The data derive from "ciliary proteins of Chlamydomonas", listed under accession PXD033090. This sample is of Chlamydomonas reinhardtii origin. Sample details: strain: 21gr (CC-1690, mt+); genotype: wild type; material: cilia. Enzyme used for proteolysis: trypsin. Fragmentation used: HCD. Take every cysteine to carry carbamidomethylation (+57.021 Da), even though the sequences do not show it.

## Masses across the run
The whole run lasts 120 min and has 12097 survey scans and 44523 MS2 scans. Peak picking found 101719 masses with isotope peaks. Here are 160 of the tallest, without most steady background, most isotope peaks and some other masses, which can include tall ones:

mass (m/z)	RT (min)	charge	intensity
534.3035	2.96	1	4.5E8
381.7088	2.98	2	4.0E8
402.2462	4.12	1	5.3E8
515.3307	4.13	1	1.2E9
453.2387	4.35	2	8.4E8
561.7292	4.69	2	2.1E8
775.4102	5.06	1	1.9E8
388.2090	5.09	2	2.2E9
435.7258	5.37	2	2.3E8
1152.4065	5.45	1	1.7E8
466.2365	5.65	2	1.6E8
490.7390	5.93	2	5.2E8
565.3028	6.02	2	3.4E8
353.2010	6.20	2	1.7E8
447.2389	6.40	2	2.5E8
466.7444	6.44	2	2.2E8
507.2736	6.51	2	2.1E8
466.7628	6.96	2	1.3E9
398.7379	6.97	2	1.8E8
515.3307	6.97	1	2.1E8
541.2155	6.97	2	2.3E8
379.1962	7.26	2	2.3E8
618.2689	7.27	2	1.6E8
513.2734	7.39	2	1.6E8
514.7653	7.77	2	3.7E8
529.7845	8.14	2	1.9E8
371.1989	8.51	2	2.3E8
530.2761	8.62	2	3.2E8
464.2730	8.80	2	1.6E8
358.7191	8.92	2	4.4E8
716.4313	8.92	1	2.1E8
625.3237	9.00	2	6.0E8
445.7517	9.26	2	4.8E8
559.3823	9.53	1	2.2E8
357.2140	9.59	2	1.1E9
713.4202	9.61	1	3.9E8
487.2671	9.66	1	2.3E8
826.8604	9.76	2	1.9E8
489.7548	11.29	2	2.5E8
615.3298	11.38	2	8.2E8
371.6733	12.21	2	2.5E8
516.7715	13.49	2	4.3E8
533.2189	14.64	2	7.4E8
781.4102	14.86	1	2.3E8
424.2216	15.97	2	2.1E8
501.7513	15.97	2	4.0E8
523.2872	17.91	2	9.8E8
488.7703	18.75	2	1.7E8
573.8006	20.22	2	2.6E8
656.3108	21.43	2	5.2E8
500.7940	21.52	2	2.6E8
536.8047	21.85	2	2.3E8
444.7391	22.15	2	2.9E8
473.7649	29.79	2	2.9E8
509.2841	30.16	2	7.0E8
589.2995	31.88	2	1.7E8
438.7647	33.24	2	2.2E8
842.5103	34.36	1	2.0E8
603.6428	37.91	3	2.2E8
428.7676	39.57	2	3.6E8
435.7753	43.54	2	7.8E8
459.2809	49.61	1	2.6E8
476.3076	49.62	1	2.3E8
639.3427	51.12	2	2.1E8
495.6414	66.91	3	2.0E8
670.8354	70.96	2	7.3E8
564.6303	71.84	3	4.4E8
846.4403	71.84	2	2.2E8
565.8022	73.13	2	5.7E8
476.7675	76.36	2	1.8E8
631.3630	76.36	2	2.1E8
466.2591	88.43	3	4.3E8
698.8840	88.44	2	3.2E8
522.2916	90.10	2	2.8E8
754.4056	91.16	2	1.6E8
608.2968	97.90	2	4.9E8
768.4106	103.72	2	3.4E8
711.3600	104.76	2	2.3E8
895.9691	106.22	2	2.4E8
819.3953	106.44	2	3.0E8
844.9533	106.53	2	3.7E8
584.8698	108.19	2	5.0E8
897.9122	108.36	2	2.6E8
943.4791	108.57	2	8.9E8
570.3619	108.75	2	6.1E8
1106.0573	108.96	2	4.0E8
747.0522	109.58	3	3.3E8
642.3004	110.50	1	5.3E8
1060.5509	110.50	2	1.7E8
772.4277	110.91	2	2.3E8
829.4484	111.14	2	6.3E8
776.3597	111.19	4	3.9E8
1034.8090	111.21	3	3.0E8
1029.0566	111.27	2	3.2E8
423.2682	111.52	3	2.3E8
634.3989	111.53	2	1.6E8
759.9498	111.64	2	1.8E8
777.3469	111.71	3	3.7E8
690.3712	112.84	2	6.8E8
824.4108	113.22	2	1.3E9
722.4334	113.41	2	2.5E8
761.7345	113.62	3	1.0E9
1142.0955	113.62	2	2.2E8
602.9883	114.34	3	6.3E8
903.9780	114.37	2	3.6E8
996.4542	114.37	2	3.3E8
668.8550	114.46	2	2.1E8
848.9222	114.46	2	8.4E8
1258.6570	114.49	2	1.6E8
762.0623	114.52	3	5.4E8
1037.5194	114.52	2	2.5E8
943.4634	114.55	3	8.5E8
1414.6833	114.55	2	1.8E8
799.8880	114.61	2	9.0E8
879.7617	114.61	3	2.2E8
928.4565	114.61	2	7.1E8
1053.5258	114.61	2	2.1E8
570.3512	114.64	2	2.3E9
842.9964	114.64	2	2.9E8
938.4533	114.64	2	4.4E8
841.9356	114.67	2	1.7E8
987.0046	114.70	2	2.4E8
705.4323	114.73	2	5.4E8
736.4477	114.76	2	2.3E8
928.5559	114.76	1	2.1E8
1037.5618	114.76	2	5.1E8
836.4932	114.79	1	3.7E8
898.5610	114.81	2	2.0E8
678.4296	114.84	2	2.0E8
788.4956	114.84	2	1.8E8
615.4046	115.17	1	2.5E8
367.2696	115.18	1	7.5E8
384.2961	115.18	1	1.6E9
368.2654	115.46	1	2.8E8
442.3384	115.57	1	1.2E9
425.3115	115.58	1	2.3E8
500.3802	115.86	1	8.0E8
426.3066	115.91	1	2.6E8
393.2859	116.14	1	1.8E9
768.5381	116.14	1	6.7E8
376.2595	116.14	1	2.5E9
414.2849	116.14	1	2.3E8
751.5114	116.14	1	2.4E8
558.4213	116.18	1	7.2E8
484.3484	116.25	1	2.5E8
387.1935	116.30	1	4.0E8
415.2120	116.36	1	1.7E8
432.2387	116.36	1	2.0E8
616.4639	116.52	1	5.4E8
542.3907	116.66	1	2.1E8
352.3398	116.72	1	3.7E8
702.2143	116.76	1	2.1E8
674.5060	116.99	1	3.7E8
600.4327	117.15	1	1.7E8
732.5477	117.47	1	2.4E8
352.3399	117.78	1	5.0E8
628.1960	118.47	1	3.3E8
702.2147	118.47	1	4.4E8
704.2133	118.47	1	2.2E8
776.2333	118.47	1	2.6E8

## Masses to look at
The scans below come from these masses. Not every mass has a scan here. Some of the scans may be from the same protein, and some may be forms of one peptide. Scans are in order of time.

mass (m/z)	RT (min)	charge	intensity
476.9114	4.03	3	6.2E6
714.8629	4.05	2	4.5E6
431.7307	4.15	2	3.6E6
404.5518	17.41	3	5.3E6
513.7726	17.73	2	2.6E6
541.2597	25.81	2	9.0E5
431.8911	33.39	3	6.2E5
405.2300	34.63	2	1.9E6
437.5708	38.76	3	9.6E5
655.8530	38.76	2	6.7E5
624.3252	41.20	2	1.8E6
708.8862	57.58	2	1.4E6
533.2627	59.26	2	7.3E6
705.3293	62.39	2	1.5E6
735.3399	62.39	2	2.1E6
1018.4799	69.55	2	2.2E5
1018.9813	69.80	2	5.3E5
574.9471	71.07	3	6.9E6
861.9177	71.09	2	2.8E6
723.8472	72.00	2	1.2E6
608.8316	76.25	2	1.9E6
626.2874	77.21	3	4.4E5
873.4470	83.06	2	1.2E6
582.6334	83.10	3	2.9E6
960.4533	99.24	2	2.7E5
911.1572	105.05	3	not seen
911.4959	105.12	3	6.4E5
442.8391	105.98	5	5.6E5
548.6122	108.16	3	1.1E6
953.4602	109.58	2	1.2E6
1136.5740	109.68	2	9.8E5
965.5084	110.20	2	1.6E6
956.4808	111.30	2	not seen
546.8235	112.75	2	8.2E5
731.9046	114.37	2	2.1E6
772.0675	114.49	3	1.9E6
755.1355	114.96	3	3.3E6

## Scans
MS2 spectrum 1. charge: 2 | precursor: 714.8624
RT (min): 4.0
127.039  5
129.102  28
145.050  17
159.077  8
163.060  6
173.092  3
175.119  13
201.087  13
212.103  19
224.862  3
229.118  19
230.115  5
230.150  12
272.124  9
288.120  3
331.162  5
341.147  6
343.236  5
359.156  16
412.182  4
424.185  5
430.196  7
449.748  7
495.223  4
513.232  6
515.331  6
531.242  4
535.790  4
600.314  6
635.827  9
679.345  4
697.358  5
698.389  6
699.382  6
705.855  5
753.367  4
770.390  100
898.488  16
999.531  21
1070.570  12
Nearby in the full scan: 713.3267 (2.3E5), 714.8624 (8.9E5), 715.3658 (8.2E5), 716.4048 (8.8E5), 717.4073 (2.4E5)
Rank 1: ASAEATKPNQQQR (confident, 99%)
Protein: Uncharacterized protein (CHLRE_08g364000v5, A0A2K3DGQ3)
Interpreted peaks: b2 = 159.077 | AT internal = 173.092 | y1 = 175.119 | AE internal = 201.087 | b3-H2O = 212.103 | b3 = 230.115 | TK internal = 230.150 | AEA internal = 272.124 | SAE internal = 288.120 | a4 = 331.162 | b4-H2O = 341.147 | b4 = 359.156 | b5-H2O = 412.182 | b5 = 430.196 | y7++ = 449.748 | b6-H2O = 513.232 | b6 = 531.242 | y9++ = 535.790 | y10++ = 600.314 | y11++ = 635.827 | y12++ = 679.345 | precursor-H2O++ = 705.855 | y6-NH3 = 753.367 | y6 = 770.390 | y7 = 898.488 | y8 = 999.531 | y9 = 1070.570

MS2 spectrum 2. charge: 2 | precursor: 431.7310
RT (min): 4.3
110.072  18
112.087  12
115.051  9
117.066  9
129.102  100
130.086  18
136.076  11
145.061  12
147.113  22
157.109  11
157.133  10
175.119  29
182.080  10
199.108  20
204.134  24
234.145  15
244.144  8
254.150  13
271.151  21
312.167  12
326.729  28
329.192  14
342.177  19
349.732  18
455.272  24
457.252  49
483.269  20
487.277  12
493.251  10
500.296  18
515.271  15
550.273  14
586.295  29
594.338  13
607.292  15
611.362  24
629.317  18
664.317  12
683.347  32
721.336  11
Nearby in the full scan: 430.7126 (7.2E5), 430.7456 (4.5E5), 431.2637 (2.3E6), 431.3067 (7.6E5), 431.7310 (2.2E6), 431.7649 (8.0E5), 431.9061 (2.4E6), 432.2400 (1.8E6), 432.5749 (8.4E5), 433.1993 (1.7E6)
Rank 1: RNPFNSK (probable, 90%)
Protein: Dynein, 70 kDa intermediate chain, flagellar outer arm (ODA6, P27766)
Interpreted peaks: immonium R-NH3 = 112.087 | y1-H2O = 129.102 | y1-NH3 = 130.086 | y1 = 147.113 | y2 = 234.145 | b2 = 271.151 | a4 = 487.277 | b4 = 515.271 | b5 = 629.317

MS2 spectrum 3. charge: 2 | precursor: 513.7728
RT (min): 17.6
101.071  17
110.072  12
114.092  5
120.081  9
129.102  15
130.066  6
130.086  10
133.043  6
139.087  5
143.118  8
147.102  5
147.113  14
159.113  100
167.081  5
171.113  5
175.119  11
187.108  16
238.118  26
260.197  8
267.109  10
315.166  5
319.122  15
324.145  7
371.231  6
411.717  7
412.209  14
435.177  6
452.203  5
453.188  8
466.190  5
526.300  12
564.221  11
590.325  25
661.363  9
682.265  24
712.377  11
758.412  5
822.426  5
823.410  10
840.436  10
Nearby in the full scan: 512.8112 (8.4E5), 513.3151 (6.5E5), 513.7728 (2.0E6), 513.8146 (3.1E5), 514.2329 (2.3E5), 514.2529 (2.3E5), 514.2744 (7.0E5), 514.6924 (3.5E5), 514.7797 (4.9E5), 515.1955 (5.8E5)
Rank 1: SVQWHELK (confident, 99%)
Protein: Uncharacterized protein (CHLRE_08g364000v5, A0A2K3DGQ3)
Interpreted peaks: immonium Q = 101.071 | immonium H = 110.072 | y1-H2O = 129.102 | y1-NH3 = 130.086 | y1 = 147.113 | a2 = 159.113 | b2 = 187.108 | y2 = 260.197 | HE internal = 267.109 | b3 = 315.166 | WH internal = 324.145 | y3-H2O = 371.231 | y6-H2O++ = 411.717 | y6-NH3++ = 412.209 | WHE-H2O internal = 435.177 | QWH internal = 452.203 | WHE internal = 453.188 | y4 = 526.300 | y5 = 712.377 | y6-H2O = 822.426 | y6-NH3 = 823.410 | y6 = 840.436

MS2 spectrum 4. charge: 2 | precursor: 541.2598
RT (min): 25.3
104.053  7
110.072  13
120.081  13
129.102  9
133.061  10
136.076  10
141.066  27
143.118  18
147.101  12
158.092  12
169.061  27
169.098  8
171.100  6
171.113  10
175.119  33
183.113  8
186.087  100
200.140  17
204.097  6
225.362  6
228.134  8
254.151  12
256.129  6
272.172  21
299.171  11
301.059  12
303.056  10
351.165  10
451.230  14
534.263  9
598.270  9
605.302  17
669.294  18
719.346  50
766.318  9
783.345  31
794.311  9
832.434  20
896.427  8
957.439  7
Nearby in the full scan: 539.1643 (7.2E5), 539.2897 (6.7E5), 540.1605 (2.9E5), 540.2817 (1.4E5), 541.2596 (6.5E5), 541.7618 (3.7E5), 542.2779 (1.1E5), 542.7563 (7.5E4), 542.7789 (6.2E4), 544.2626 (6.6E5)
Rank 1: ANINAM[Oxidation]FER (confident, 99%)
Protein: Dynein, 70 kDa intermediate chain, flagellar outer arm (ODA6, P27766)
Interpreted peaks: immonium M = 104.053 | immonium F = 120.081 | a2 = 158.092 | b2-NH3 = 169.061 | y1 = 175.119 | b2 = 186.087 | NI-CO internal = 200.140 | NI internal = 228.134 | b3 = 299.171 | y3 = 451.230 | y4-CH4SO = 534.263 | y4 = 598.270 | y5-CH4SO = 605.302 | y6-CH4SO = 719.346 | y6-NH3 = 766.318 | y6 = 783.345 | y7-CH4SO = 832.434 | y7 = 896.427

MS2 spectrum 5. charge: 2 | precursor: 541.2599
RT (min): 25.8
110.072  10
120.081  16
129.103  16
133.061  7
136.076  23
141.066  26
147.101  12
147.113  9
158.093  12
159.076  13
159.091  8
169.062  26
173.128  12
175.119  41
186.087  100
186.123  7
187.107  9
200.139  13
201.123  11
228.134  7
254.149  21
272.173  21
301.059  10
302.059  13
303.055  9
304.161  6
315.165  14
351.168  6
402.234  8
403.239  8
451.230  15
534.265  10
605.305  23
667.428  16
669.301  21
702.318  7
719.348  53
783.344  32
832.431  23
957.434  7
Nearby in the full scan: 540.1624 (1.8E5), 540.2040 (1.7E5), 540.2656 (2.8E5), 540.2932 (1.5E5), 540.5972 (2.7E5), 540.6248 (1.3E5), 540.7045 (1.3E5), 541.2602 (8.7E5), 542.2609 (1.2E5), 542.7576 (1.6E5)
Same precursor as scan 4. Shared peaks include scan 4's b2, y1, y3 and y6.
Rank 1: ANINAM[Oxidation]FER (confident, 99%)
Protein: Dynein, 70 kDa intermediate chain, flagellar outer arm (ODA6, P27766)
Interpreted peaks: immonium F = 120.081 | a2 = 158.093 | b2-NH3 = 169.062 | y1 = 175.119 | b2 = 186.087 | y2 = 304.161 | y3 = 451.230 | y4-CH4SO = 534.265 | y5-CH4SO = 605.305 | y5 = 669.301 | y6-CH4SO = 719.348 | y6 = 783.344 | y7-CH4SO = 832.431

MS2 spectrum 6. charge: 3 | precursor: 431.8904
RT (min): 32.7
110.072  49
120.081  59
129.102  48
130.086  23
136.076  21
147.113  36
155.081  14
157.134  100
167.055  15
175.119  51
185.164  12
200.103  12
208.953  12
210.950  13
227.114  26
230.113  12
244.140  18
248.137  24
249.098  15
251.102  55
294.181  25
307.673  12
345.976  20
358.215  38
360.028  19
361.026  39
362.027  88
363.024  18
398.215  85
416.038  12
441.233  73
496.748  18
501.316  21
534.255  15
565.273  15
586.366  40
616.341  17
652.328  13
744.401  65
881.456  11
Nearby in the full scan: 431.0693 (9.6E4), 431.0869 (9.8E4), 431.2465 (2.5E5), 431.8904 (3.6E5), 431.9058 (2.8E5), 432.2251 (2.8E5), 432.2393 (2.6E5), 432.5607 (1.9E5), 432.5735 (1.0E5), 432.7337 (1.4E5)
Rank 1: SRPGPFTQEFK (confident, 99%)
Protein: Uncharacterized protein (CHLRE_08g364000v5, A0A2K3DGQ3)
Interpreted peaks: immonium F = 120.081 | y1-H2O = 129.102 | y1-NH3 = 130.086 | y1 = 147.113 | b2-NH3 = 227.114 | b2 = 244.140 | b5++ = 248.137 | y2 = 294.181 | b4 = 398.215 | y4-NH3 = 534.255 | b10-H2O++ = 565.273 | y5 = 652.328
Looks chimeric with: ALVEHGADVNLR [z=3] - y1 = 175.119 | y4 = 501.316 | y5 = 616.341 | y7 = 744.401 | y8 = 881.456

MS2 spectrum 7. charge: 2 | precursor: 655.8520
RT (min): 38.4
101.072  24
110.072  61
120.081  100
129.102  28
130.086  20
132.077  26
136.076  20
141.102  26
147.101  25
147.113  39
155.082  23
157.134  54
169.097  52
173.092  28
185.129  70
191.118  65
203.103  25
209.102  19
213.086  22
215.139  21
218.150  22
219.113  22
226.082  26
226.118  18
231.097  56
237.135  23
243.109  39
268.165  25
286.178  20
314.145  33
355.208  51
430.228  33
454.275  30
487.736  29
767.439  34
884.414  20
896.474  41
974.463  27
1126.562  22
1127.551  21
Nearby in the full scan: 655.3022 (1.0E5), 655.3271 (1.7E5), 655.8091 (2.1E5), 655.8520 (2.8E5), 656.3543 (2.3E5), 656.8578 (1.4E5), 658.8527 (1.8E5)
Rank 1: LATEELAEVHAK (confident, 99%)
Protein: Uncharacterized protein (CHLRE_08g364000v5, A0A2K3DGQ3)
Interpreted peaks: immonium H = 110.072 | y1-H2O = 129.102 | y1-NH3 = 130.086 | y1 = 147.113 | a2 = 157.134 | b2 = 185.129 | y2 = 218.150 | b3-H2O = 268.165 | b3 = 286.178 | y3 = 355.208 | y4 = 454.275 | y7 = 767.439 | y8 = 896.474 | y10 = 1126.562

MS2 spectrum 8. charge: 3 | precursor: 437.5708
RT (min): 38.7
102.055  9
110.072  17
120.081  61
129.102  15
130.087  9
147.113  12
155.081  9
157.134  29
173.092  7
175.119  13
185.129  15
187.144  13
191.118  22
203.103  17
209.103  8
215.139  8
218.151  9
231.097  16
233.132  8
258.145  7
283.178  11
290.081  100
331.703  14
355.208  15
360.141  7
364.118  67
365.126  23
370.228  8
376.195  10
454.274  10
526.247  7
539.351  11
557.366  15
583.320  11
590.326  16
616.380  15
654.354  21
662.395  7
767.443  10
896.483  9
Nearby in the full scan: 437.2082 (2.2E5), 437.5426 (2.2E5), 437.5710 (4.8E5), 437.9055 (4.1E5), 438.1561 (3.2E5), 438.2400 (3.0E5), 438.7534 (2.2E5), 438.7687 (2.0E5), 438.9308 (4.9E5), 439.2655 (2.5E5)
Same neutral mass as scan 7, in a different charge state and at about the same time. The peaks in common include scan 7's b2, y1, y2, y3, y4, y7 and y8.
Rank 1: LATEELAEVHAK (confident, 99%)
Protein: Uncharacterized protein (CHLRE_08g364000v5, A0A2K3DGQ3)
Interpreted peaks: immonium E = 102.055 | immonium H = 110.072 | y1-H2O = 129.102 | y1-NH3 = 130.087 | y1 = 147.113 | a2 = 157.134 | b2 = 185.129 | y2 = 218.151 | y3 = 355.208 | TEE internal = 360.141 | y10+++ = 376.195 | y4 = 454.274 | b5-H2O = 526.247 | y5 = 583.320 | y6 = 654.354 | y7 = 767.443 | y8 = 896.483

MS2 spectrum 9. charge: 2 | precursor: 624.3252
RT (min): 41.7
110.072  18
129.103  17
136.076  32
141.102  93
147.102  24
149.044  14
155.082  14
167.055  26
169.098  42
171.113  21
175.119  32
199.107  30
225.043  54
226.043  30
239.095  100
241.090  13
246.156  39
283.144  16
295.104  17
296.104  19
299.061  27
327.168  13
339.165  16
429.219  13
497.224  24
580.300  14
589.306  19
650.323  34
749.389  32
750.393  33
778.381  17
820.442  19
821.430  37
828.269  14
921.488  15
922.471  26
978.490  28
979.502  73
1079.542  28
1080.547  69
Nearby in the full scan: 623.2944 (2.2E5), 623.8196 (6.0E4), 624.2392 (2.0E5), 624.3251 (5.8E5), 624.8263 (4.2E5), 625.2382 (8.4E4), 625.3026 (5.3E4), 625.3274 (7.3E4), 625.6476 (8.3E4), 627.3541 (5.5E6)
Rank 1: APTGTAVFQEAR (confident, 99%)
Protein: Uncharacterized protein (CHLRE_08g364000v5, A0A2K3DGQ3)
Interpreted peaks: a2 = 141.102 | b2 = 169.098 | y1 = 175.119 | y2 = 246.156 | b4 = 327.168 | b7-H2O = 580.300 | y5 = 650.323 | y6 = 749.389 | y7 = 820.442 | y8 = 921.488 | y9 = 978.490 | y10 = 1079.542

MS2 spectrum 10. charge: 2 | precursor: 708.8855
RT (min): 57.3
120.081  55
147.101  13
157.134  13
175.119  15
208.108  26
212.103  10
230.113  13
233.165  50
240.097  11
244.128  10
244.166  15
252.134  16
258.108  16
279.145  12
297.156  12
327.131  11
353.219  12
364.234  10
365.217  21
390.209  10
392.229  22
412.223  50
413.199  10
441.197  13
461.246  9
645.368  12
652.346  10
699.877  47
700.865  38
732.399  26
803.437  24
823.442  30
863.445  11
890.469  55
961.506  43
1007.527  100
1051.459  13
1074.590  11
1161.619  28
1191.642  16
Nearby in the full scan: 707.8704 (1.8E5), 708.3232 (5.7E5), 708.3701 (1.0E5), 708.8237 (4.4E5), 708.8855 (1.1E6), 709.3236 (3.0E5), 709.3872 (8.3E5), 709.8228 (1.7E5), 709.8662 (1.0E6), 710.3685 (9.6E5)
Rank 1: QPALPSPPSQPAAR (probable, 90%)
Protein: Uncharacterized protein (CHLRE_08g364000v5, A0A2K3DGQ3)
Interpreted peaks: y1 = 175.119 | b2-H2O = 208.108 | b3-H2O = 279.145 | b3 = 297.156 | b4-H2O = 392.229 | y8++ = 412.223 | precursor-H2O++ = 699.877 | y8 = 823.442 | y10 = 1007.527 | y12 = 1191.642
Looks chimeric with: QESLASASALAGASR [z=2] - b2 = 258.108 | y4 = 390.209 | y5 = 461.246 | y7 = 645.368 | y8 = 732.399 | y9 = 803.437 | y10 = 890.469 | y11 = 961.506 | y12 = 1074.590 | y13 = 1161.619

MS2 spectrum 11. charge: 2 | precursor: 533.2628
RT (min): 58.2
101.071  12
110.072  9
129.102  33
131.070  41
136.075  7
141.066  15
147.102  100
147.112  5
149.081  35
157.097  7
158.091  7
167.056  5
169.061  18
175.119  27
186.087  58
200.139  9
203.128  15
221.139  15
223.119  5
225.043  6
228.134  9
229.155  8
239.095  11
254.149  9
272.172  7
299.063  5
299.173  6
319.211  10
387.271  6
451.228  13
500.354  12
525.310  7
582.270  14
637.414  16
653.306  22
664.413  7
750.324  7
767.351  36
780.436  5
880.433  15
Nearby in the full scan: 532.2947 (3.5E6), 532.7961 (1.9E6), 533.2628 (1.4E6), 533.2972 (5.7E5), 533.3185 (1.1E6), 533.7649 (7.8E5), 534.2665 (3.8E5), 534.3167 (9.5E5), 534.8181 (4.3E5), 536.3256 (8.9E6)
Against scan 4, this peptide measures about 15.99 Da lighter. Shared peaks include that scan's b2, b3, y1 and y3. Moved by the same mass: scan 4's y4 to 582.270, y6 to 767.351, y7 to 880.433.
Rank 1: ANINAMFER (confident, 99%)
Protein: Dynein, 70 kDa intermediate chain, flagellar outer arm (ODA6, P27766)
Interpreted peaks: a2 = 158.091 | b2-NH3 = 169.061 | y1 = 175.119 | b2 = 186.087 | b3 = 299.173 | y3 = 451.228 | y4 = 582.270 | y5 = 653.306 | y6-NH3 = 750.324 | y6 = 767.351 | y7 = 880.433

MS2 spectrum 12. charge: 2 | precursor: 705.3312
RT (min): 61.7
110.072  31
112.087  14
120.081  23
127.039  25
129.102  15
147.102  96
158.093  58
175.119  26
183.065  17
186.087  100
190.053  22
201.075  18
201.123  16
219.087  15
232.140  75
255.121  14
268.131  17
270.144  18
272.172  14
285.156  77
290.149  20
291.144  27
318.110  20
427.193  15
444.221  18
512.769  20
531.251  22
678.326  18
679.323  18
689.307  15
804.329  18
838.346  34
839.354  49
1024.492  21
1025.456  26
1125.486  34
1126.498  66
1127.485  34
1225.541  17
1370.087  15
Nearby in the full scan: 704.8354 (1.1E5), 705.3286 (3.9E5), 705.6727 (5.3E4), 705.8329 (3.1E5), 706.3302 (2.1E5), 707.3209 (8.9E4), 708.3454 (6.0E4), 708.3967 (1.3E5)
Rank 1: NAVTSVCFSPDGR (confident, 99%)
Protein: Uncharacterized protein (CHLRE_08g364000v5, A0A2K3DGQ3)
Interpreted peaks: immonium R-NH3 = 112.087 | immonium F = 120.081 | a2 = 158.093 | y1 = 175.119 | b2 = 186.087 | VT internal = 201.123 | y2 = 232.140 | b3-NH3 = 268.131 | b3 = 285.156 | y4-NH3 = 427.193 | y4 = 444.221 | y5 = 531.251 | y6 = 678.326 | y7 = 838.346 | y10 = 1125.486

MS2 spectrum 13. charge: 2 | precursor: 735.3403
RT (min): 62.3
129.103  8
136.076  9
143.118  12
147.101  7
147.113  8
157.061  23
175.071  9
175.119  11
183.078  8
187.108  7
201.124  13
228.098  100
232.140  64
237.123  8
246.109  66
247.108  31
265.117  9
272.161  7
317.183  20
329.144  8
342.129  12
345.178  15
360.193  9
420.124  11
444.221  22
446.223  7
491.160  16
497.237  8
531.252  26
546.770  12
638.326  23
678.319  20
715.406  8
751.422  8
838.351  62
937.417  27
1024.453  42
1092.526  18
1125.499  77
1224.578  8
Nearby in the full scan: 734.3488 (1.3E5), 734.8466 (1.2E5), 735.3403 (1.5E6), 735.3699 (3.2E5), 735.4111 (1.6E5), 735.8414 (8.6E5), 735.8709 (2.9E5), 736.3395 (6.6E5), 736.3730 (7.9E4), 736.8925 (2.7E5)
Rank 1: SSAVTSVCFSPDGR (confident, 99%)
Protein: Uncharacterized protein (CHLRE_08g364000v5, A0A2K3DGQ3)
Interpreted peaks: b2-H2O = 157.061 | b2 = 175.071 | y1 = 175.119 | SV internal = 187.108 | VT internal = 201.124 | b3-H2O = 228.098 | y2 = 232.140 | b3 = 246.109 | AVT internal = 272.161 | a4 = 317.183 | b4 = 345.178 | y4 = 444.221 | b5 = 446.223 | y5 = 531.252 | y6 = 678.319 | y7 = 838.351 | y8 = 937.417 | y9 = 1024.453 | y10 = 1125.499 | y11 = 1224.578

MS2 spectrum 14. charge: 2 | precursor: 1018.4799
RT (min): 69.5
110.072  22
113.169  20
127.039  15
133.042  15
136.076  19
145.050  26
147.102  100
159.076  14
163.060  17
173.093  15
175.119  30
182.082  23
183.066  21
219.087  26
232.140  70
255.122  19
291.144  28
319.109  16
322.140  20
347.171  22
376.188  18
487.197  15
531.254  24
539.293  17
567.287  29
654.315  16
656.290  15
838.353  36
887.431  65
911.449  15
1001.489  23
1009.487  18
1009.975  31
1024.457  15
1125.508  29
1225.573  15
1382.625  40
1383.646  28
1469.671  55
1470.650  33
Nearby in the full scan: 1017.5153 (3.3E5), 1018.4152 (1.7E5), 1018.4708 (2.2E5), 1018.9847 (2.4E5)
Compared with scan 13, this peptide measures about 566.28 Da heavier. The peaks in common include scan 13's y1, y2, y5, y7, y9 and y10. Moved by the same mass: that scan's b4 to 911.449 (b10 here).
Rank 1: ATLSGHSSAVTSVCFSPDGR (confident, 99%)
Protein: Uncharacterized protein (CHLRE_08g364000v5, A0A2K3DGQ3)
Interpreted peaks: immonium H = 110.072 | immonium C(cam) = 133.042 | SA internal = 159.076 | b2 = 173.093 | y1 = 175.119 | y2 = 232.140 | y3 = 347.171 | y5 = 531.254 | a6 = 539.293 | b6 = 567.287 | b7 = 654.315 | y7 = 838.353 | b10 = 911.449 | precursor-H2O++ = 1009.487 | precursor-NH3++ = 1009.975 | y9 = 1024.457 | y10 = 1125.508 | y13 = 1382.625 | y14 = 1469.671

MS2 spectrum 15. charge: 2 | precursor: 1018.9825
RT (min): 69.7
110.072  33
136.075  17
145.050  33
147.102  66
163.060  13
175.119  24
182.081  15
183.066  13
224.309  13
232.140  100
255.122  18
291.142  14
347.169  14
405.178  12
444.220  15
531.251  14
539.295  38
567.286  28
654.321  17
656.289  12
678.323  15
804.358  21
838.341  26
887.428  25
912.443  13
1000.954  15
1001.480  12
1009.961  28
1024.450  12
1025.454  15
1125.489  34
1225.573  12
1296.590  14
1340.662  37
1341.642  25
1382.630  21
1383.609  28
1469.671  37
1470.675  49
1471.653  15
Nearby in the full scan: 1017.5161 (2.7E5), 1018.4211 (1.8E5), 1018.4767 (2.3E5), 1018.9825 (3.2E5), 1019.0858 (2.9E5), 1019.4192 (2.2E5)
Rank 1: ATLSGHSSAVTSVCFSPDGR with an M+1 precursor (confident, 99%)
Protein: Uncharacterized protein (CHLRE_08g364000v5, A0A2K3DGQ3)
Interpreted peaks: immonium H = 110.072 | y1 = 175.119 | y2 = 232.140 | y3 = 347.169 | y4 = 444.220 | y5 = 531.251 | a6 = 539.295 | b6 = 567.286 | b7 = 654.321 | y6 = 678.323 | y7 = 838.341 | precursor-NH3++ = 1009.961 | y9 = 1024.450 | y9 isotope = 1025.454 | y10 = 1125.489 | y13 = 1382.630 | y14 = 1469.671 | y14 isotope = 1470.675

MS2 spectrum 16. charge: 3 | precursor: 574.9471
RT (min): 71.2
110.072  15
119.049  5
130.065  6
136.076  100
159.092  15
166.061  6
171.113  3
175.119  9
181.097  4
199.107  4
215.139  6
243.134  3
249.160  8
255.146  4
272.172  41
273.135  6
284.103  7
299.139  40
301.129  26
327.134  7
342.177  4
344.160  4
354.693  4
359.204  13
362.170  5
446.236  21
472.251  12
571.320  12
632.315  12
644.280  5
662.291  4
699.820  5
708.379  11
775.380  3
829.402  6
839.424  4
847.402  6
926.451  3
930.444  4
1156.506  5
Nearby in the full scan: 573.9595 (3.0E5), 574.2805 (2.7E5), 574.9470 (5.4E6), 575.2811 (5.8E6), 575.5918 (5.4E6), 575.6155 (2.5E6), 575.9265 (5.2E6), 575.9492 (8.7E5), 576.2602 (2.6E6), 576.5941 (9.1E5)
Rank 1: YHPTYLTGGTWSPSR (confident, 98%)
Protein: Dynein, 70 kDa intermediate chain, flagellar outer arm (ODA6, P27766)
Interpreted peaks: immonium H = 110.072 | immonium Y = 136.076 | immonium W = 159.092 | PT-CO internal = 171.113 | y1 = 175.119 | PT-H2O internal = 181.097 | PT internal = 199.107 | LT internal = 215.139 | a2 = 273.135 | b2 = 301.129 | y3-NH3 = 342.177 | PTY-H2O internal = 344.160 | y3 = 359.204 | PTY internal = 362.170 | y4 = 446.236 | y5 = 632.315 | b5-H2O = 644.280 | b5 = 662.291 | b6 = 775.380 | y8-H2O = 829.402 | y8 = 847.402 | y9-H2O = 930.444

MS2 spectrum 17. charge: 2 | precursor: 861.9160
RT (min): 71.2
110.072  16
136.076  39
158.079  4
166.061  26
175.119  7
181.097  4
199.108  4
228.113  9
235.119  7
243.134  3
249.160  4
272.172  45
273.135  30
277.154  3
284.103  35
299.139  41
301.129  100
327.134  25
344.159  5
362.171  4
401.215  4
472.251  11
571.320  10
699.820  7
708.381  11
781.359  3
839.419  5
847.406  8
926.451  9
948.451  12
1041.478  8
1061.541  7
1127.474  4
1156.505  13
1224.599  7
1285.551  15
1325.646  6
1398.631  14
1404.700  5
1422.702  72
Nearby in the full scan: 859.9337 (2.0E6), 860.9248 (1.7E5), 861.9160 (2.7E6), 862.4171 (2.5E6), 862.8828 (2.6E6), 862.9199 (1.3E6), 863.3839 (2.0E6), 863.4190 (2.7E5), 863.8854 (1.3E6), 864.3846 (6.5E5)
Same neutral mass as scan 16, in a different charge state and at about the same time. The peaks in common include that scan's b2, y1 and y8.
Rank 1: YHPTYLTGGTWSPSR (confident, 99%)
Protein: Dynein, 70 kDa intermediate chain, flagellar outer arm (ODA6, P27766)
Interpreted peaks: immonium H = 110.072 | immonium Y = 136.076 | y1 = 175.119 | PT-H2O internal = 181.097 | PT internal = 199.108 | HP internal = 235.119 | YL-CO internal = 249.160 | a2 = 273.135 | YL internal = 277.154 | b2 = 301.129 | PTY-H2O internal = 344.159 | PTY internal = 362.171 | y8 = 847.406 | y9 = 948.451 | y10 = 1061.541 | y11 = 1224.599 | y12 = 1325.646 | y13-H2O = 1404.700 | y13 = 1422.702

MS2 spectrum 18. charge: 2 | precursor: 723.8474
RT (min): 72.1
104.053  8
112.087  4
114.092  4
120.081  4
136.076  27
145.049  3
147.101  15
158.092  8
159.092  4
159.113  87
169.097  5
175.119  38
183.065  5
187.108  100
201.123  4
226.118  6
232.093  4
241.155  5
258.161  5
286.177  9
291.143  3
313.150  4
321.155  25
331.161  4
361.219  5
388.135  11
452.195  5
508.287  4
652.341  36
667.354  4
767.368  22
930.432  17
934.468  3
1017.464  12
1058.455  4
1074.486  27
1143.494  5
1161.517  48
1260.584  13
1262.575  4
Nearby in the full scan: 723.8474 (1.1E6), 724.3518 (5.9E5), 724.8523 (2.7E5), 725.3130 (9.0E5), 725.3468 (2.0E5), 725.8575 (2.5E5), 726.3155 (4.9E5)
Rank 1: SVVSGSYDGSFSVR (confident, 99%)
Protein: Uncharacterized protein (CHLRE_08g364000v5, A0A2K3DGQ3)
Interpreted peaks: immonium R-NH3 = 112.087 | immonium F = 120.081 | immonium Y = 136.076 | y1-NH3 = 158.092 | a2 = 159.113 | b2-H2O = 169.097 | y1 = 175.119 | b2 = 187.108 | SGS internal = 232.093 | b3 = 286.177 | VSGS internal = 331.161 | y3 = 361.219 | y4 = 508.287 | y6 = 652.341 | y7 = 767.368 | y8 = 930.432 | y9 = 1017.464 | y10 = 1074.486 | y11 = 1161.517 | y12 = 1260.584

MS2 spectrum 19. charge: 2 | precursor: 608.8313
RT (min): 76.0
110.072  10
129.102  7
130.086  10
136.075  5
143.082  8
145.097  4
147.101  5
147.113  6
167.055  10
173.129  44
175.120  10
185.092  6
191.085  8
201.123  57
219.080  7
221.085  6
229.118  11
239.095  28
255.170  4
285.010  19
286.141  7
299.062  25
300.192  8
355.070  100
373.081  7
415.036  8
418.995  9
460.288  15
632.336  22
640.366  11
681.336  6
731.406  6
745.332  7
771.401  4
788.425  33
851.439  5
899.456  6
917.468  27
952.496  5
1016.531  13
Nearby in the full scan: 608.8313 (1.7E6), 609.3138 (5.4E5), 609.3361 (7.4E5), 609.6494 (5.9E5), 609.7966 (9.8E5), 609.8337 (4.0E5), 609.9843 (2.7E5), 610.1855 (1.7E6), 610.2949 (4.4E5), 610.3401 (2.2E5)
Rank 1: SLVEGVGDTLAR (confident, 99%)
Protein: Uncharacterized protein (CHLRE_08g364000v5, A0A2K3DGQ3)
Interpreted peaks: a2 = 173.129 | y1 = 175.120 | b2 = 201.123 | VE internal = 229.118 | VEG internal = 286.141 | b3 = 300.192 | y4 = 460.288 | y6 = 632.336 | y7 = 731.406 | y8-NH3 = 771.401 | y8 = 788.425 | y9-H2O = 899.456 | y9 = 917.468 | y10 = 1016.531

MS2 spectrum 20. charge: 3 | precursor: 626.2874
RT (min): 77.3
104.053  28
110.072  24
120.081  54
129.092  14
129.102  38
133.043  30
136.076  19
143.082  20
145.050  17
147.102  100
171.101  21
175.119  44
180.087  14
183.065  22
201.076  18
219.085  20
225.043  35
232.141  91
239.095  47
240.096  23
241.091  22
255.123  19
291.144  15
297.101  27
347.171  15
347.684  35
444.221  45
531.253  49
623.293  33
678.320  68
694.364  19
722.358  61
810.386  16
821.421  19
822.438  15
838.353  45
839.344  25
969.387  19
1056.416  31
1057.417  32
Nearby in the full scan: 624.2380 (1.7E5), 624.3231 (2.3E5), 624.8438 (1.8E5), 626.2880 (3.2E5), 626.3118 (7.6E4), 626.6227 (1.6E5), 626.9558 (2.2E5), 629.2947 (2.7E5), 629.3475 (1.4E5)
Rank 1: LGGHSGNVVSMCFSPDGR (confident, 99%)
Protein: Uncharacterized protein (CHLRE_08g364000v5, A0A2K3DGQ3)
Interpreted peaks: immonium M = 104.053 | immonium H = 110.072 | immonium F = 120.081 | immonium C(cam) = 133.043 | y1 = 175.119 | y2 = 232.141 | b6++ = 255.123 | y3 = 347.171 | y4 = 444.221 | y5 = 531.253 | b7 = 623.293 | y6 = 678.320 | a8 = 694.364 | b8 = 722.358 | b9 = 821.421 | y7 = 838.353 | y8 = 969.387 | y9 = 1056.416 | y9 isotope = 1057.417

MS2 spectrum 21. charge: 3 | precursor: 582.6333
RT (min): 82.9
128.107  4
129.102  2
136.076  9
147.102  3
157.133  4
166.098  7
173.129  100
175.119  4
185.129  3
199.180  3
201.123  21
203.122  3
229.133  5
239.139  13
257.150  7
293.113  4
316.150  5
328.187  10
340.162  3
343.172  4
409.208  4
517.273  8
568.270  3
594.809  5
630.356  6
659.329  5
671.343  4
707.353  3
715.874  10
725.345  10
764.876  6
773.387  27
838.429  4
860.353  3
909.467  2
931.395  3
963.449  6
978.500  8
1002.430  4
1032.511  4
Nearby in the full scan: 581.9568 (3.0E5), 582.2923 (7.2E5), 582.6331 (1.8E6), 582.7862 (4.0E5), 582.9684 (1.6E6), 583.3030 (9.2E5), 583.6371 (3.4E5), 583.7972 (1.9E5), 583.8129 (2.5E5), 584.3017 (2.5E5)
Rank 1: MREEGEAGAALLAEAAR with an M+1 precursor (probable, 85%)
Protein: Uncharacterized protein (CHLRE_08g364000v5, A0A2K3DGQ3)
Interpreted peaks: y1 = 175.119 | y2-NH3 = 229.133 | y5 = 517.273 | y6 = 630.356 | b8 = 860.353 | b9 = 931.395 | b10 = 1002.430

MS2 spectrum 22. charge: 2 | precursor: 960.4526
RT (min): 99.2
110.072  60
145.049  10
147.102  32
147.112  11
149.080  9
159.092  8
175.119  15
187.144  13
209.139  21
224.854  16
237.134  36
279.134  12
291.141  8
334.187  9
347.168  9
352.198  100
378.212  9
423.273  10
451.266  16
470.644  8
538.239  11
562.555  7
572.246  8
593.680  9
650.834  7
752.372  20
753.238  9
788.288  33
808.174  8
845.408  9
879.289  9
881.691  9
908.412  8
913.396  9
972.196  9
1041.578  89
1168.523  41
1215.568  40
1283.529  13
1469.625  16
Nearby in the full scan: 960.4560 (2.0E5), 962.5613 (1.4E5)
Rank 1: TLHVWDPASGEYMANTK (probable, 85%)
Protein: Uncharacterized protein (CHLRE_08g364000v5, A0A2K3DGQ3)
Interpreted peaks: immonium H = 110.072 | y1 = 147.112 | immonium W = 159.092 | a2 = 187.144 | b3-H2O = 334.187 | b3 = 352.198 | a4 = 423.273 | b4 = 451.266 | HVWD internal = 538.239 | b6 = 752.372 | y8 = 913.396 | y11 = 1168.523 | y13 = 1469.625

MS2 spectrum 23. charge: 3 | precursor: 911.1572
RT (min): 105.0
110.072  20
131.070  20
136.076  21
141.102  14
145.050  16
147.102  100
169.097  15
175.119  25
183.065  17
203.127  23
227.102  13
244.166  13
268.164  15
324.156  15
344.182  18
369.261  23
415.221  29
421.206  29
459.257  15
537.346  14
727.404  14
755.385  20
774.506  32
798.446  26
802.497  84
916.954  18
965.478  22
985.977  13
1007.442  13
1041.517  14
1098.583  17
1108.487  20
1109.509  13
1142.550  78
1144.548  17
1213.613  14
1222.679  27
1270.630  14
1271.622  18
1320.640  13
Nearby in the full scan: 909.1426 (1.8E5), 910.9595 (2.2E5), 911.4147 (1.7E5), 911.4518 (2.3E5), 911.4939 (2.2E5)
Rank 1: IVRPAPPAPPPEPAAGN[Deamidated]GGSVAAAAAAAGPK (probable, 90%)
Protein: TIR domain-containing protein (CHLRE_06g278186v5, A0A2K3DP27)
Interpreted peaks: y2 = 244.166 | PPE internal = 324.156 | b3 = 369.261 | PPPE internal = 421.206 | b5 = 537.346 | y9 = 727.404 | y19++ = 755.385 | y10 = 798.446 | b8 = 802.497 | y22++ = 916.954 | y23++ = 965.478 | y14 = 1098.583 | y15 = 1213.613 | b12 = 1222.679 | y16 = 1270.630 | y16 isotope = 1271.622

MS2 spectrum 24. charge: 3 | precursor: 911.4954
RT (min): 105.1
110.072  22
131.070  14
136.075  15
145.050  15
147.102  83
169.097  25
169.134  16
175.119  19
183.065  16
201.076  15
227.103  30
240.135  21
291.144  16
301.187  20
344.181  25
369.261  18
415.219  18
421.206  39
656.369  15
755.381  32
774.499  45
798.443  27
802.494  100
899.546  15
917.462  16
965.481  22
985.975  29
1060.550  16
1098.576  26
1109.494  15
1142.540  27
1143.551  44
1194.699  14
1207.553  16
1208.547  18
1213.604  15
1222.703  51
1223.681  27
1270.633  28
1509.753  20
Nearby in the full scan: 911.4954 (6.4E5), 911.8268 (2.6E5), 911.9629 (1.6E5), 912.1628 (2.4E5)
Rank 1: IVRPAPPAPPPEPAAGN[Deamidated]GGSVAAAAAAAGPK with an M+1 precursor (probable, 90%)
Protein: TIR domain-containing protein (CHLRE_06g278186v5, A0A2K3DP27)
Interpreted peaks: PAA internal = 240.135 | y3 = 301.187 | b3 = 369.261 | PPPE internal = 421.206 | y8 = 656.369 | y19++ = 755.381 | a8 = 774.499 | y10 = 798.443 | b8 = 802.494 | b9 = 899.546 | y23++ = 965.481 | y14 = 1098.576 | a12 = 1194.699 | y15 = 1213.604 | b12 = 1222.703 | y16 = 1270.633 | y19 = 1509.753

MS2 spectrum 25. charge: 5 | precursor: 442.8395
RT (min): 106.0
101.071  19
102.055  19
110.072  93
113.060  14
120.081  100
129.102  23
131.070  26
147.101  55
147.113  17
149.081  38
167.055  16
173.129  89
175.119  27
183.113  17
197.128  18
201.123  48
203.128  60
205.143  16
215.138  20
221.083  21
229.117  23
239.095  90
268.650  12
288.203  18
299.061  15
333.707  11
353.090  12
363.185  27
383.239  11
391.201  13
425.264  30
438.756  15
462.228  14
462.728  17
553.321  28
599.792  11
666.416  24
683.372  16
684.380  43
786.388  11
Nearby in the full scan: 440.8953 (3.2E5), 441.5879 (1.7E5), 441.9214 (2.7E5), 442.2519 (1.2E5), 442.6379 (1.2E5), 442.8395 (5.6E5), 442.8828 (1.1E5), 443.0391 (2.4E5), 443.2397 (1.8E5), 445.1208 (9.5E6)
Rank 1: ELHSSLHHFQVEVLQHLR with an M+1 precursor (probable, 90%)
Protein: TIR domain-containing protein (CHLRE_06g278186v5, A0A2K3DP27)
Interpreted peaks: immonium Q = 101.071 | a1 = 102.055 | immonium H = 110.072 | immonium F = 120.081 | y1 = 175.119 | a2 = 215.138 | y4-NH3++ = 268.650 | y2 = 288.203 | y5++ = 333.707 | y6++ = 383.239 | y3 = 425.264 | y7-H2O++ = 438.756 | b8-H2O++ = 462.228 | b8-H2O++ isotope = 462.728 | y4 = 553.321 | b10-H2O++ = 599.792 | y5 = 666.416 | b7-H2O = 786.388

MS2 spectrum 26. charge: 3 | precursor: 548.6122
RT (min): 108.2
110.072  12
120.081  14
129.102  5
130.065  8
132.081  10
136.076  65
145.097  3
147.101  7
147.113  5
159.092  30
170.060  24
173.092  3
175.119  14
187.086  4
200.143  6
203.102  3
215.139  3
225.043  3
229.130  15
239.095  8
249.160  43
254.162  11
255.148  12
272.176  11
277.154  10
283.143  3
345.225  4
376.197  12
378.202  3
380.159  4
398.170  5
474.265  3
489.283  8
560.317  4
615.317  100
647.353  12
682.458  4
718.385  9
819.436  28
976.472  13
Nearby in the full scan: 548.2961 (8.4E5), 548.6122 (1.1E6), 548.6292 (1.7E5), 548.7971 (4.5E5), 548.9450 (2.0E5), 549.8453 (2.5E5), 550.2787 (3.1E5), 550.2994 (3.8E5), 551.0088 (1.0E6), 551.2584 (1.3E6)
Rank 1: WLDPRPEFEEVAR (probable, 90%)
Protein: TIR domain-containing protein (CHLRE_06g278186v5, A0A2K3DP27)
Interpreted peaks: immonium F = 120.081 | immonium W = 159.092 | y1 = 175.119 | y2-NH3 = 229.130 | a2 = 272.176 | y3 = 345.225 | y4 = 474.265 | y10++ = 615.317 | y8 = 976.472

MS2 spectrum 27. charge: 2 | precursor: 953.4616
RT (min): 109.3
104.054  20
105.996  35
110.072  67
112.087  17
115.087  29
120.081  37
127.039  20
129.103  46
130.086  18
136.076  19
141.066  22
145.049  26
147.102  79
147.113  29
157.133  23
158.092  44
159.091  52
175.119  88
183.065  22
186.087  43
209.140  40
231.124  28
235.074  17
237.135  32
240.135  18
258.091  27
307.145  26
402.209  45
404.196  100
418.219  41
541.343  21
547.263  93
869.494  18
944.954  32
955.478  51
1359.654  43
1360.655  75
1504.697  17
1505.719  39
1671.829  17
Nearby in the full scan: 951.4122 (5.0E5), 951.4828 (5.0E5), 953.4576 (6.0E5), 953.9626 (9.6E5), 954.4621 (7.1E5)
Rank 1: STGRPEVQELFDEGWR (likely, 80%)
Protein: Uncharacterized protein (CHLRE_08g364000v5, A0A2K3DGQ3), if the peptide is right
Interpreted peaks: immonium R-NH3 = 112.087 | immonium F = 120.081 | y1-NH3 = 158.092 | immonium W = 159.091 | y1 = 175.119 | b4 = 402.209 | y3 = 418.219 | y4 = 547.263 | precursor-NH3++ = 944.954 | b12 = 1359.654 | y12 = 1504.697

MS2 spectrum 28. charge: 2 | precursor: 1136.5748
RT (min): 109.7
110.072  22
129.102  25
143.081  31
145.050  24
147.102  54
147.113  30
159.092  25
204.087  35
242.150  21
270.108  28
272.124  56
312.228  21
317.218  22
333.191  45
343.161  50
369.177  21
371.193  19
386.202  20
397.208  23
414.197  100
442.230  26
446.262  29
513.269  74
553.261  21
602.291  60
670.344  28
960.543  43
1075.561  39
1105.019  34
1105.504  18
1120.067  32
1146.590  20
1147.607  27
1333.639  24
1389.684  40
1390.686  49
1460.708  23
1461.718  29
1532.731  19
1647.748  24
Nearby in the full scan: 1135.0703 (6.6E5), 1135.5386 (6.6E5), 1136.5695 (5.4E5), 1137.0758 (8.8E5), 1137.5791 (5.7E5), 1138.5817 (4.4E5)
Rank 1: AAEAAVIDAAGGEAN[Deamidated]GVTSAVEAVK (confident, 98%)
Protein: Uncharacterized protein (CHLRE_08g364000v5, A0A2K3DGQ3)
Interpreted peaks: y1-H2O = 129.102 | b2 = 143.081 | y1 = 147.113 | AAV internal = 242.150 | b3 = 272.124 | y3 = 317.218 | b4 = 343.161 | EAAV internal = 371.193 | a5 = 386.202 | b5 = 414.197 | y4 = 446.262 | b6 = 513.269 | y10 = 960.543 | y11 = 1075.561 | y12 = 1146.590 | y15 = 1389.684 | y15 isotope = 1390.686 | y16 = 1460.708 | y16 isotope = 1461.718

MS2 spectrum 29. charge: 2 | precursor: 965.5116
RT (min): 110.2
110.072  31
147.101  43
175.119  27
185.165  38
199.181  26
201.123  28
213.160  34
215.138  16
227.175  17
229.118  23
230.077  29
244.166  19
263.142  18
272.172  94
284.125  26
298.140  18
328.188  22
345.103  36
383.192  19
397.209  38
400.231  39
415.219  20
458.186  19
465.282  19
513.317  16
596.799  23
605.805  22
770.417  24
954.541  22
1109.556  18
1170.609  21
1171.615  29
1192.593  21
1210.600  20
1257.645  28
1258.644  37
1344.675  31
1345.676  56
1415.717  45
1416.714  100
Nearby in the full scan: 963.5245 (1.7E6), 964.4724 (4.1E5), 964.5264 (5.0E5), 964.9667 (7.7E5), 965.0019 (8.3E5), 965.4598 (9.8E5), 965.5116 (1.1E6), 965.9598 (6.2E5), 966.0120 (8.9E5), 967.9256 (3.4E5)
Rank 1: VLDSVASSSEALQELQPR with an M+1 precursor (probable, 90%)
Protein: Uncharacterized protein (CHLRE_08g364000v5, A0A2K3DGQ3)
Interpreted peaks: y1 = 175.119 | a2 = 185.165 | LD-CO internal = 201.123 | b2 = 213.160 | LD internal = 229.118 | y2 = 272.172 | b3 = 328.188 | b4-H2O = 397.209 | y3 = 400.231 | b4 = 415.219 | y4 = 513.317 | y6 = 770.417 | y8 = 954.541 | y10 = 1170.609 | y10 isotope = 1171.615 | y11 = 1257.645 | y11 isotope = 1258.644 | y12 = 1344.675 | y12 isotope = 1345.676 | y13 = 1415.717 | y13 isotope = 1416.714

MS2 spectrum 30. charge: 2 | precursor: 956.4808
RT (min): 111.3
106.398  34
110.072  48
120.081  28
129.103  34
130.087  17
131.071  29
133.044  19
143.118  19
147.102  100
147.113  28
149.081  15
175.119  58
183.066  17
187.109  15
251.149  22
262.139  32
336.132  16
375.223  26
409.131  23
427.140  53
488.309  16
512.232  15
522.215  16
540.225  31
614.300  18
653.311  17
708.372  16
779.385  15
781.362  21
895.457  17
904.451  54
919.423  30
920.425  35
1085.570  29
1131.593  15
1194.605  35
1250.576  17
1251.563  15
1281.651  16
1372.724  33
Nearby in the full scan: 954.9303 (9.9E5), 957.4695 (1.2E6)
Rank 1: ECHLLQLQDTADILDK (confident, 99%)
Protein: Uncharacterized protein (CHLRE_08g364000v5, A0A2K3DGQ3)
Interpreted peaks: immonium H = 110.072 | y1-H2O = 129.103 | y1-NH3 = 130.087 | immonium C(cam) = 133.044 | y1 = 147.113 | y2 = 262.139 | y3 = 375.223 | b3-H2O = 409.131 | b3 = 427.140 | y4 = 488.309 | a4 = 512.232 | b4-H2O = 522.215 | b4 = 540.225 | b5 = 653.311 | b6 = 781.362 | y10 = 1131.593 | y12 = 1372.724

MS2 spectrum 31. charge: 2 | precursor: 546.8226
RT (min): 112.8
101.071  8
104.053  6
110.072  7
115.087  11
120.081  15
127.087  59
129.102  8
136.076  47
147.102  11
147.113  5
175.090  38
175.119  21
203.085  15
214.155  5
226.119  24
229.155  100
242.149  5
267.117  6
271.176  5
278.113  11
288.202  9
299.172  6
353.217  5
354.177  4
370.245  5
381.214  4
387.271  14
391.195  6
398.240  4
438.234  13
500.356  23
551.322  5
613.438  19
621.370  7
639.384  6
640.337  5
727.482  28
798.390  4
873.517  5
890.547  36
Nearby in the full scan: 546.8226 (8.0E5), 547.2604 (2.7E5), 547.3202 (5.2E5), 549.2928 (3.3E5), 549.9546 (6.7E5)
Rank 1: AMYNLLVLR (probable, 90%)
Protein: TIR domain-containing protein (CHLRE_06g278186v5, A0A2K3DP27)
Interpreted peaks: immonium M = 104.053 | immonium Y = 136.076 | a2 = 175.090 | y1 = 175.119 | b2 = 203.085 | y2-NH3 = 271.176 | YN internal = 278.113 | y2 = 288.202 | y3-NH3 = 370.245 | y3 = 387.271 | YNL internal = 391.195 | y4 = 500.356 | y5 = 613.438 | y6 = 727.482 | y7-NH3 = 873.517 | y7 = 890.547

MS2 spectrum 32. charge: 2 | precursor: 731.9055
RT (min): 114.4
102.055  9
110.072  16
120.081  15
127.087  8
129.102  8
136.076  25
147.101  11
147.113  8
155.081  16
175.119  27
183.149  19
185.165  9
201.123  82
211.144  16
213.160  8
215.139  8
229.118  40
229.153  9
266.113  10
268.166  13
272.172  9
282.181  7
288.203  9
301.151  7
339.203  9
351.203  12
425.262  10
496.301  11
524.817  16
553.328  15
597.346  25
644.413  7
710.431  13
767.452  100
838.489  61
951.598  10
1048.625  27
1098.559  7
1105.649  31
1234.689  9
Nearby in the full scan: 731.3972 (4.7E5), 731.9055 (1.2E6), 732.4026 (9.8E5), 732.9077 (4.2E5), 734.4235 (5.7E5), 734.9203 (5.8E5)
Rank 1: DLEGPLAGLTAHLR (confident, 99%)
Protein: Uncharacterized protein (CHLRE_08g364000v5, A0A2K3DGQ3)
Interpreted peaks: immonium E = 102.055 | immonium H = 110.072 | GP-CO internal = 127.087 | GP internal = 155.081 | y1 = 175.119 | PL-CO internal = 183.149 | a2 = 201.123 | PL internal = 211.144 | LT internal = 215.139 | b2 = 229.118 | GPL internal = 268.166 | PLA internal = 282.181 | y2 = 288.203 | GPLA internal = 339.203 | y3 = 425.262 | y4 = 496.301 | y10++ = 524.817 | y11++ = 553.328 | y5 = 597.346 | y6 = 710.431 | y7 = 767.452 | y8 = 838.489 | y10 = 1048.625 | y11 = 1105.649 | y12 = 1234.689

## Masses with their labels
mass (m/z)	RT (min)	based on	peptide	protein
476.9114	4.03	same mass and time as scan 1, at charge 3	ASAEATKPNQQQR	Uncharacterized protein (A0A2K3DGQ3)
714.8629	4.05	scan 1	ASAEATKPNQQQR	Uncharacterized protein (A0A2K3DGQ3)
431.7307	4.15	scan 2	RNPFNSK	ODA6
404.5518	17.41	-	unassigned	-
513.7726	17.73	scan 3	SVQWHELK	Uncharacterized protein (A0A2K3DGQ3)
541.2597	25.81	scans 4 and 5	ANINAM[Oxidation]FER	ODA6
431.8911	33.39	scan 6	SRPGPFTQEFK	Uncharacterized protein (A0A2K3DGQ3)
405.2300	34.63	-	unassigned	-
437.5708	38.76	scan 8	LATEELAEVHAK	Uncharacterized protein (A0A2K3DGQ3)
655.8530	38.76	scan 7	LATEELAEVHAK	Uncharacterized protein (A0A2K3DGQ3)
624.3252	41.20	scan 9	APTGTAVFQEAR	Uncharacterized protein (A0A2K3DGQ3)
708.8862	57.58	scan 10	QPALPSPPSQPAAR	Uncharacterized protein (A0A2K3DGQ3)
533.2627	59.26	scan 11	ANINAMFER	ODA6
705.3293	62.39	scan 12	NAVTSVCFSPDGR	Uncharacterized protein (A0A2K3DGQ3)
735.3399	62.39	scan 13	SSAVTSVCFSPDGR	Uncharacterized protein (A0A2K3DGQ3)
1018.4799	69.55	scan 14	ATLSGHSSAVTSVCFSPDGR	Uncharacterized protein (A0A2K3DGQ3)
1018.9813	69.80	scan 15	ATLSGHSSAVTSVCFSPDGR with an M+1 precursor	Uncharacterized protein (A0A2K3DGQ3)
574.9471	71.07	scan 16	YHPTYLTGGTWSPSR	ODA6
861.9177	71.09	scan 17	YHPTYLTGGTWSPSR	ODA6
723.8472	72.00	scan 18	SVVSGSYDGSFSVR	Uncharacterized protein (A0A2K3DGQ3)
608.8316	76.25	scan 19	SLVEGVGDTLAR	Uncharacterized protein (A0A2K3DGQ3)
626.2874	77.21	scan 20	LGGHSGNVVSMCFSPDGR	Uncharacterized protein (A0A2K3DGQ3)
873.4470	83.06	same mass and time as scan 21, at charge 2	MREEGEAGAALLAEAAR with an M+1 precursor	Uncharacterized protein (A0A2K3DGQ3)
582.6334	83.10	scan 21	MREEGEAGAALLAEAAR with an M+1 precursor	Uncharacterized protein (A0A2K3DGQ3)
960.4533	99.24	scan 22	TLHVWDPASGEYMANTK	Uncharacterized protein (A0A2K3DGQ3)
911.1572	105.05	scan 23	IVRPAPPAPPPEPAAGN[Deamidated]GGSVAAAAAAAGPK	TIR domain-containing protein (A0A2K3DP27)
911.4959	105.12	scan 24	IVRPAPPAPPPEPAAGN[Deamidated]GGSVAAAAAAAGPK with an M+1 precursor	TIR domain-containing protein (A0A2K3DP27)
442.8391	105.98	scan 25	ELHSSLHHFQVEVLQHLR with an M+1 precursor	TIR domain-containing protein (A0A2K3DP27)
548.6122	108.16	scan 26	WLDPRPEFEEVAR	TIR domain-containing protein (A0A2K3DP27)
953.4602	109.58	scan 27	STGRPEVQELFDEGWR (uncertain)	Uncharacterized protein (A0A2K3DGQ3), if the peptide is right
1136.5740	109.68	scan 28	AAEAAVIDAAGGEAN[Deamidated]GVTSAVEAVK	Uncharacterized protein (A0A2K3DGQ3)
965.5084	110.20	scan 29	VLDSVASSSEALQELQPR with an M+1 precursor	Uncharacterized protein (A0A2K3DGQ3)
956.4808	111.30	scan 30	ECHLLQLQDTADILDK	Uncharacterized protein (A0A2K3DGQ3)
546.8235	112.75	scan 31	AMYNLLVLR	TIR domain-containing protein (A0A2K3DP27)
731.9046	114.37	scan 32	DLEGPLAGLTAHLR	Uncharacterized protein (A0A2K3DGQ3)
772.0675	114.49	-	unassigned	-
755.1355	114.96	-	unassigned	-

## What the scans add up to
- Scans 1, 3, 6, 7, 8, 9, 10, 12, 13, 14, 15, 18, 19, 20, 21, 22, 28, 29, 30 and 32: 18 peptides of Uncharacterized protein (CHLRE_08g364000v5, A0A2K3DGQ3). These scans cover residues 14-26, 47-62, 94-111, 154-164, 230-246, 328-339, 351-364, 387-398, 439-463, 552-559, 679-692, 1377-1388, 1429-1441, 1464-1483, 1592-1623 and 1708-1724 of its 2032 residues. Scan 27 may belong here too.
- Scans 2, 4, 5, 11, 16 and 17: 3 peptides of Dynein, 70 kDa intermediate chain, flagellar outer arm (ODA6, P27766). These scans cover residues 370-376, 404-418 and 493-501 of its 567 residues.
- Scans 23, 24, 25, 26 and 31: 4 peptides of TIR domain-containing protein (CHLRE_06g278186v5, A0A2K3DP27). These scans cover residues 145-157, 475-483, 599-629 and 777-794 of its 937 residues.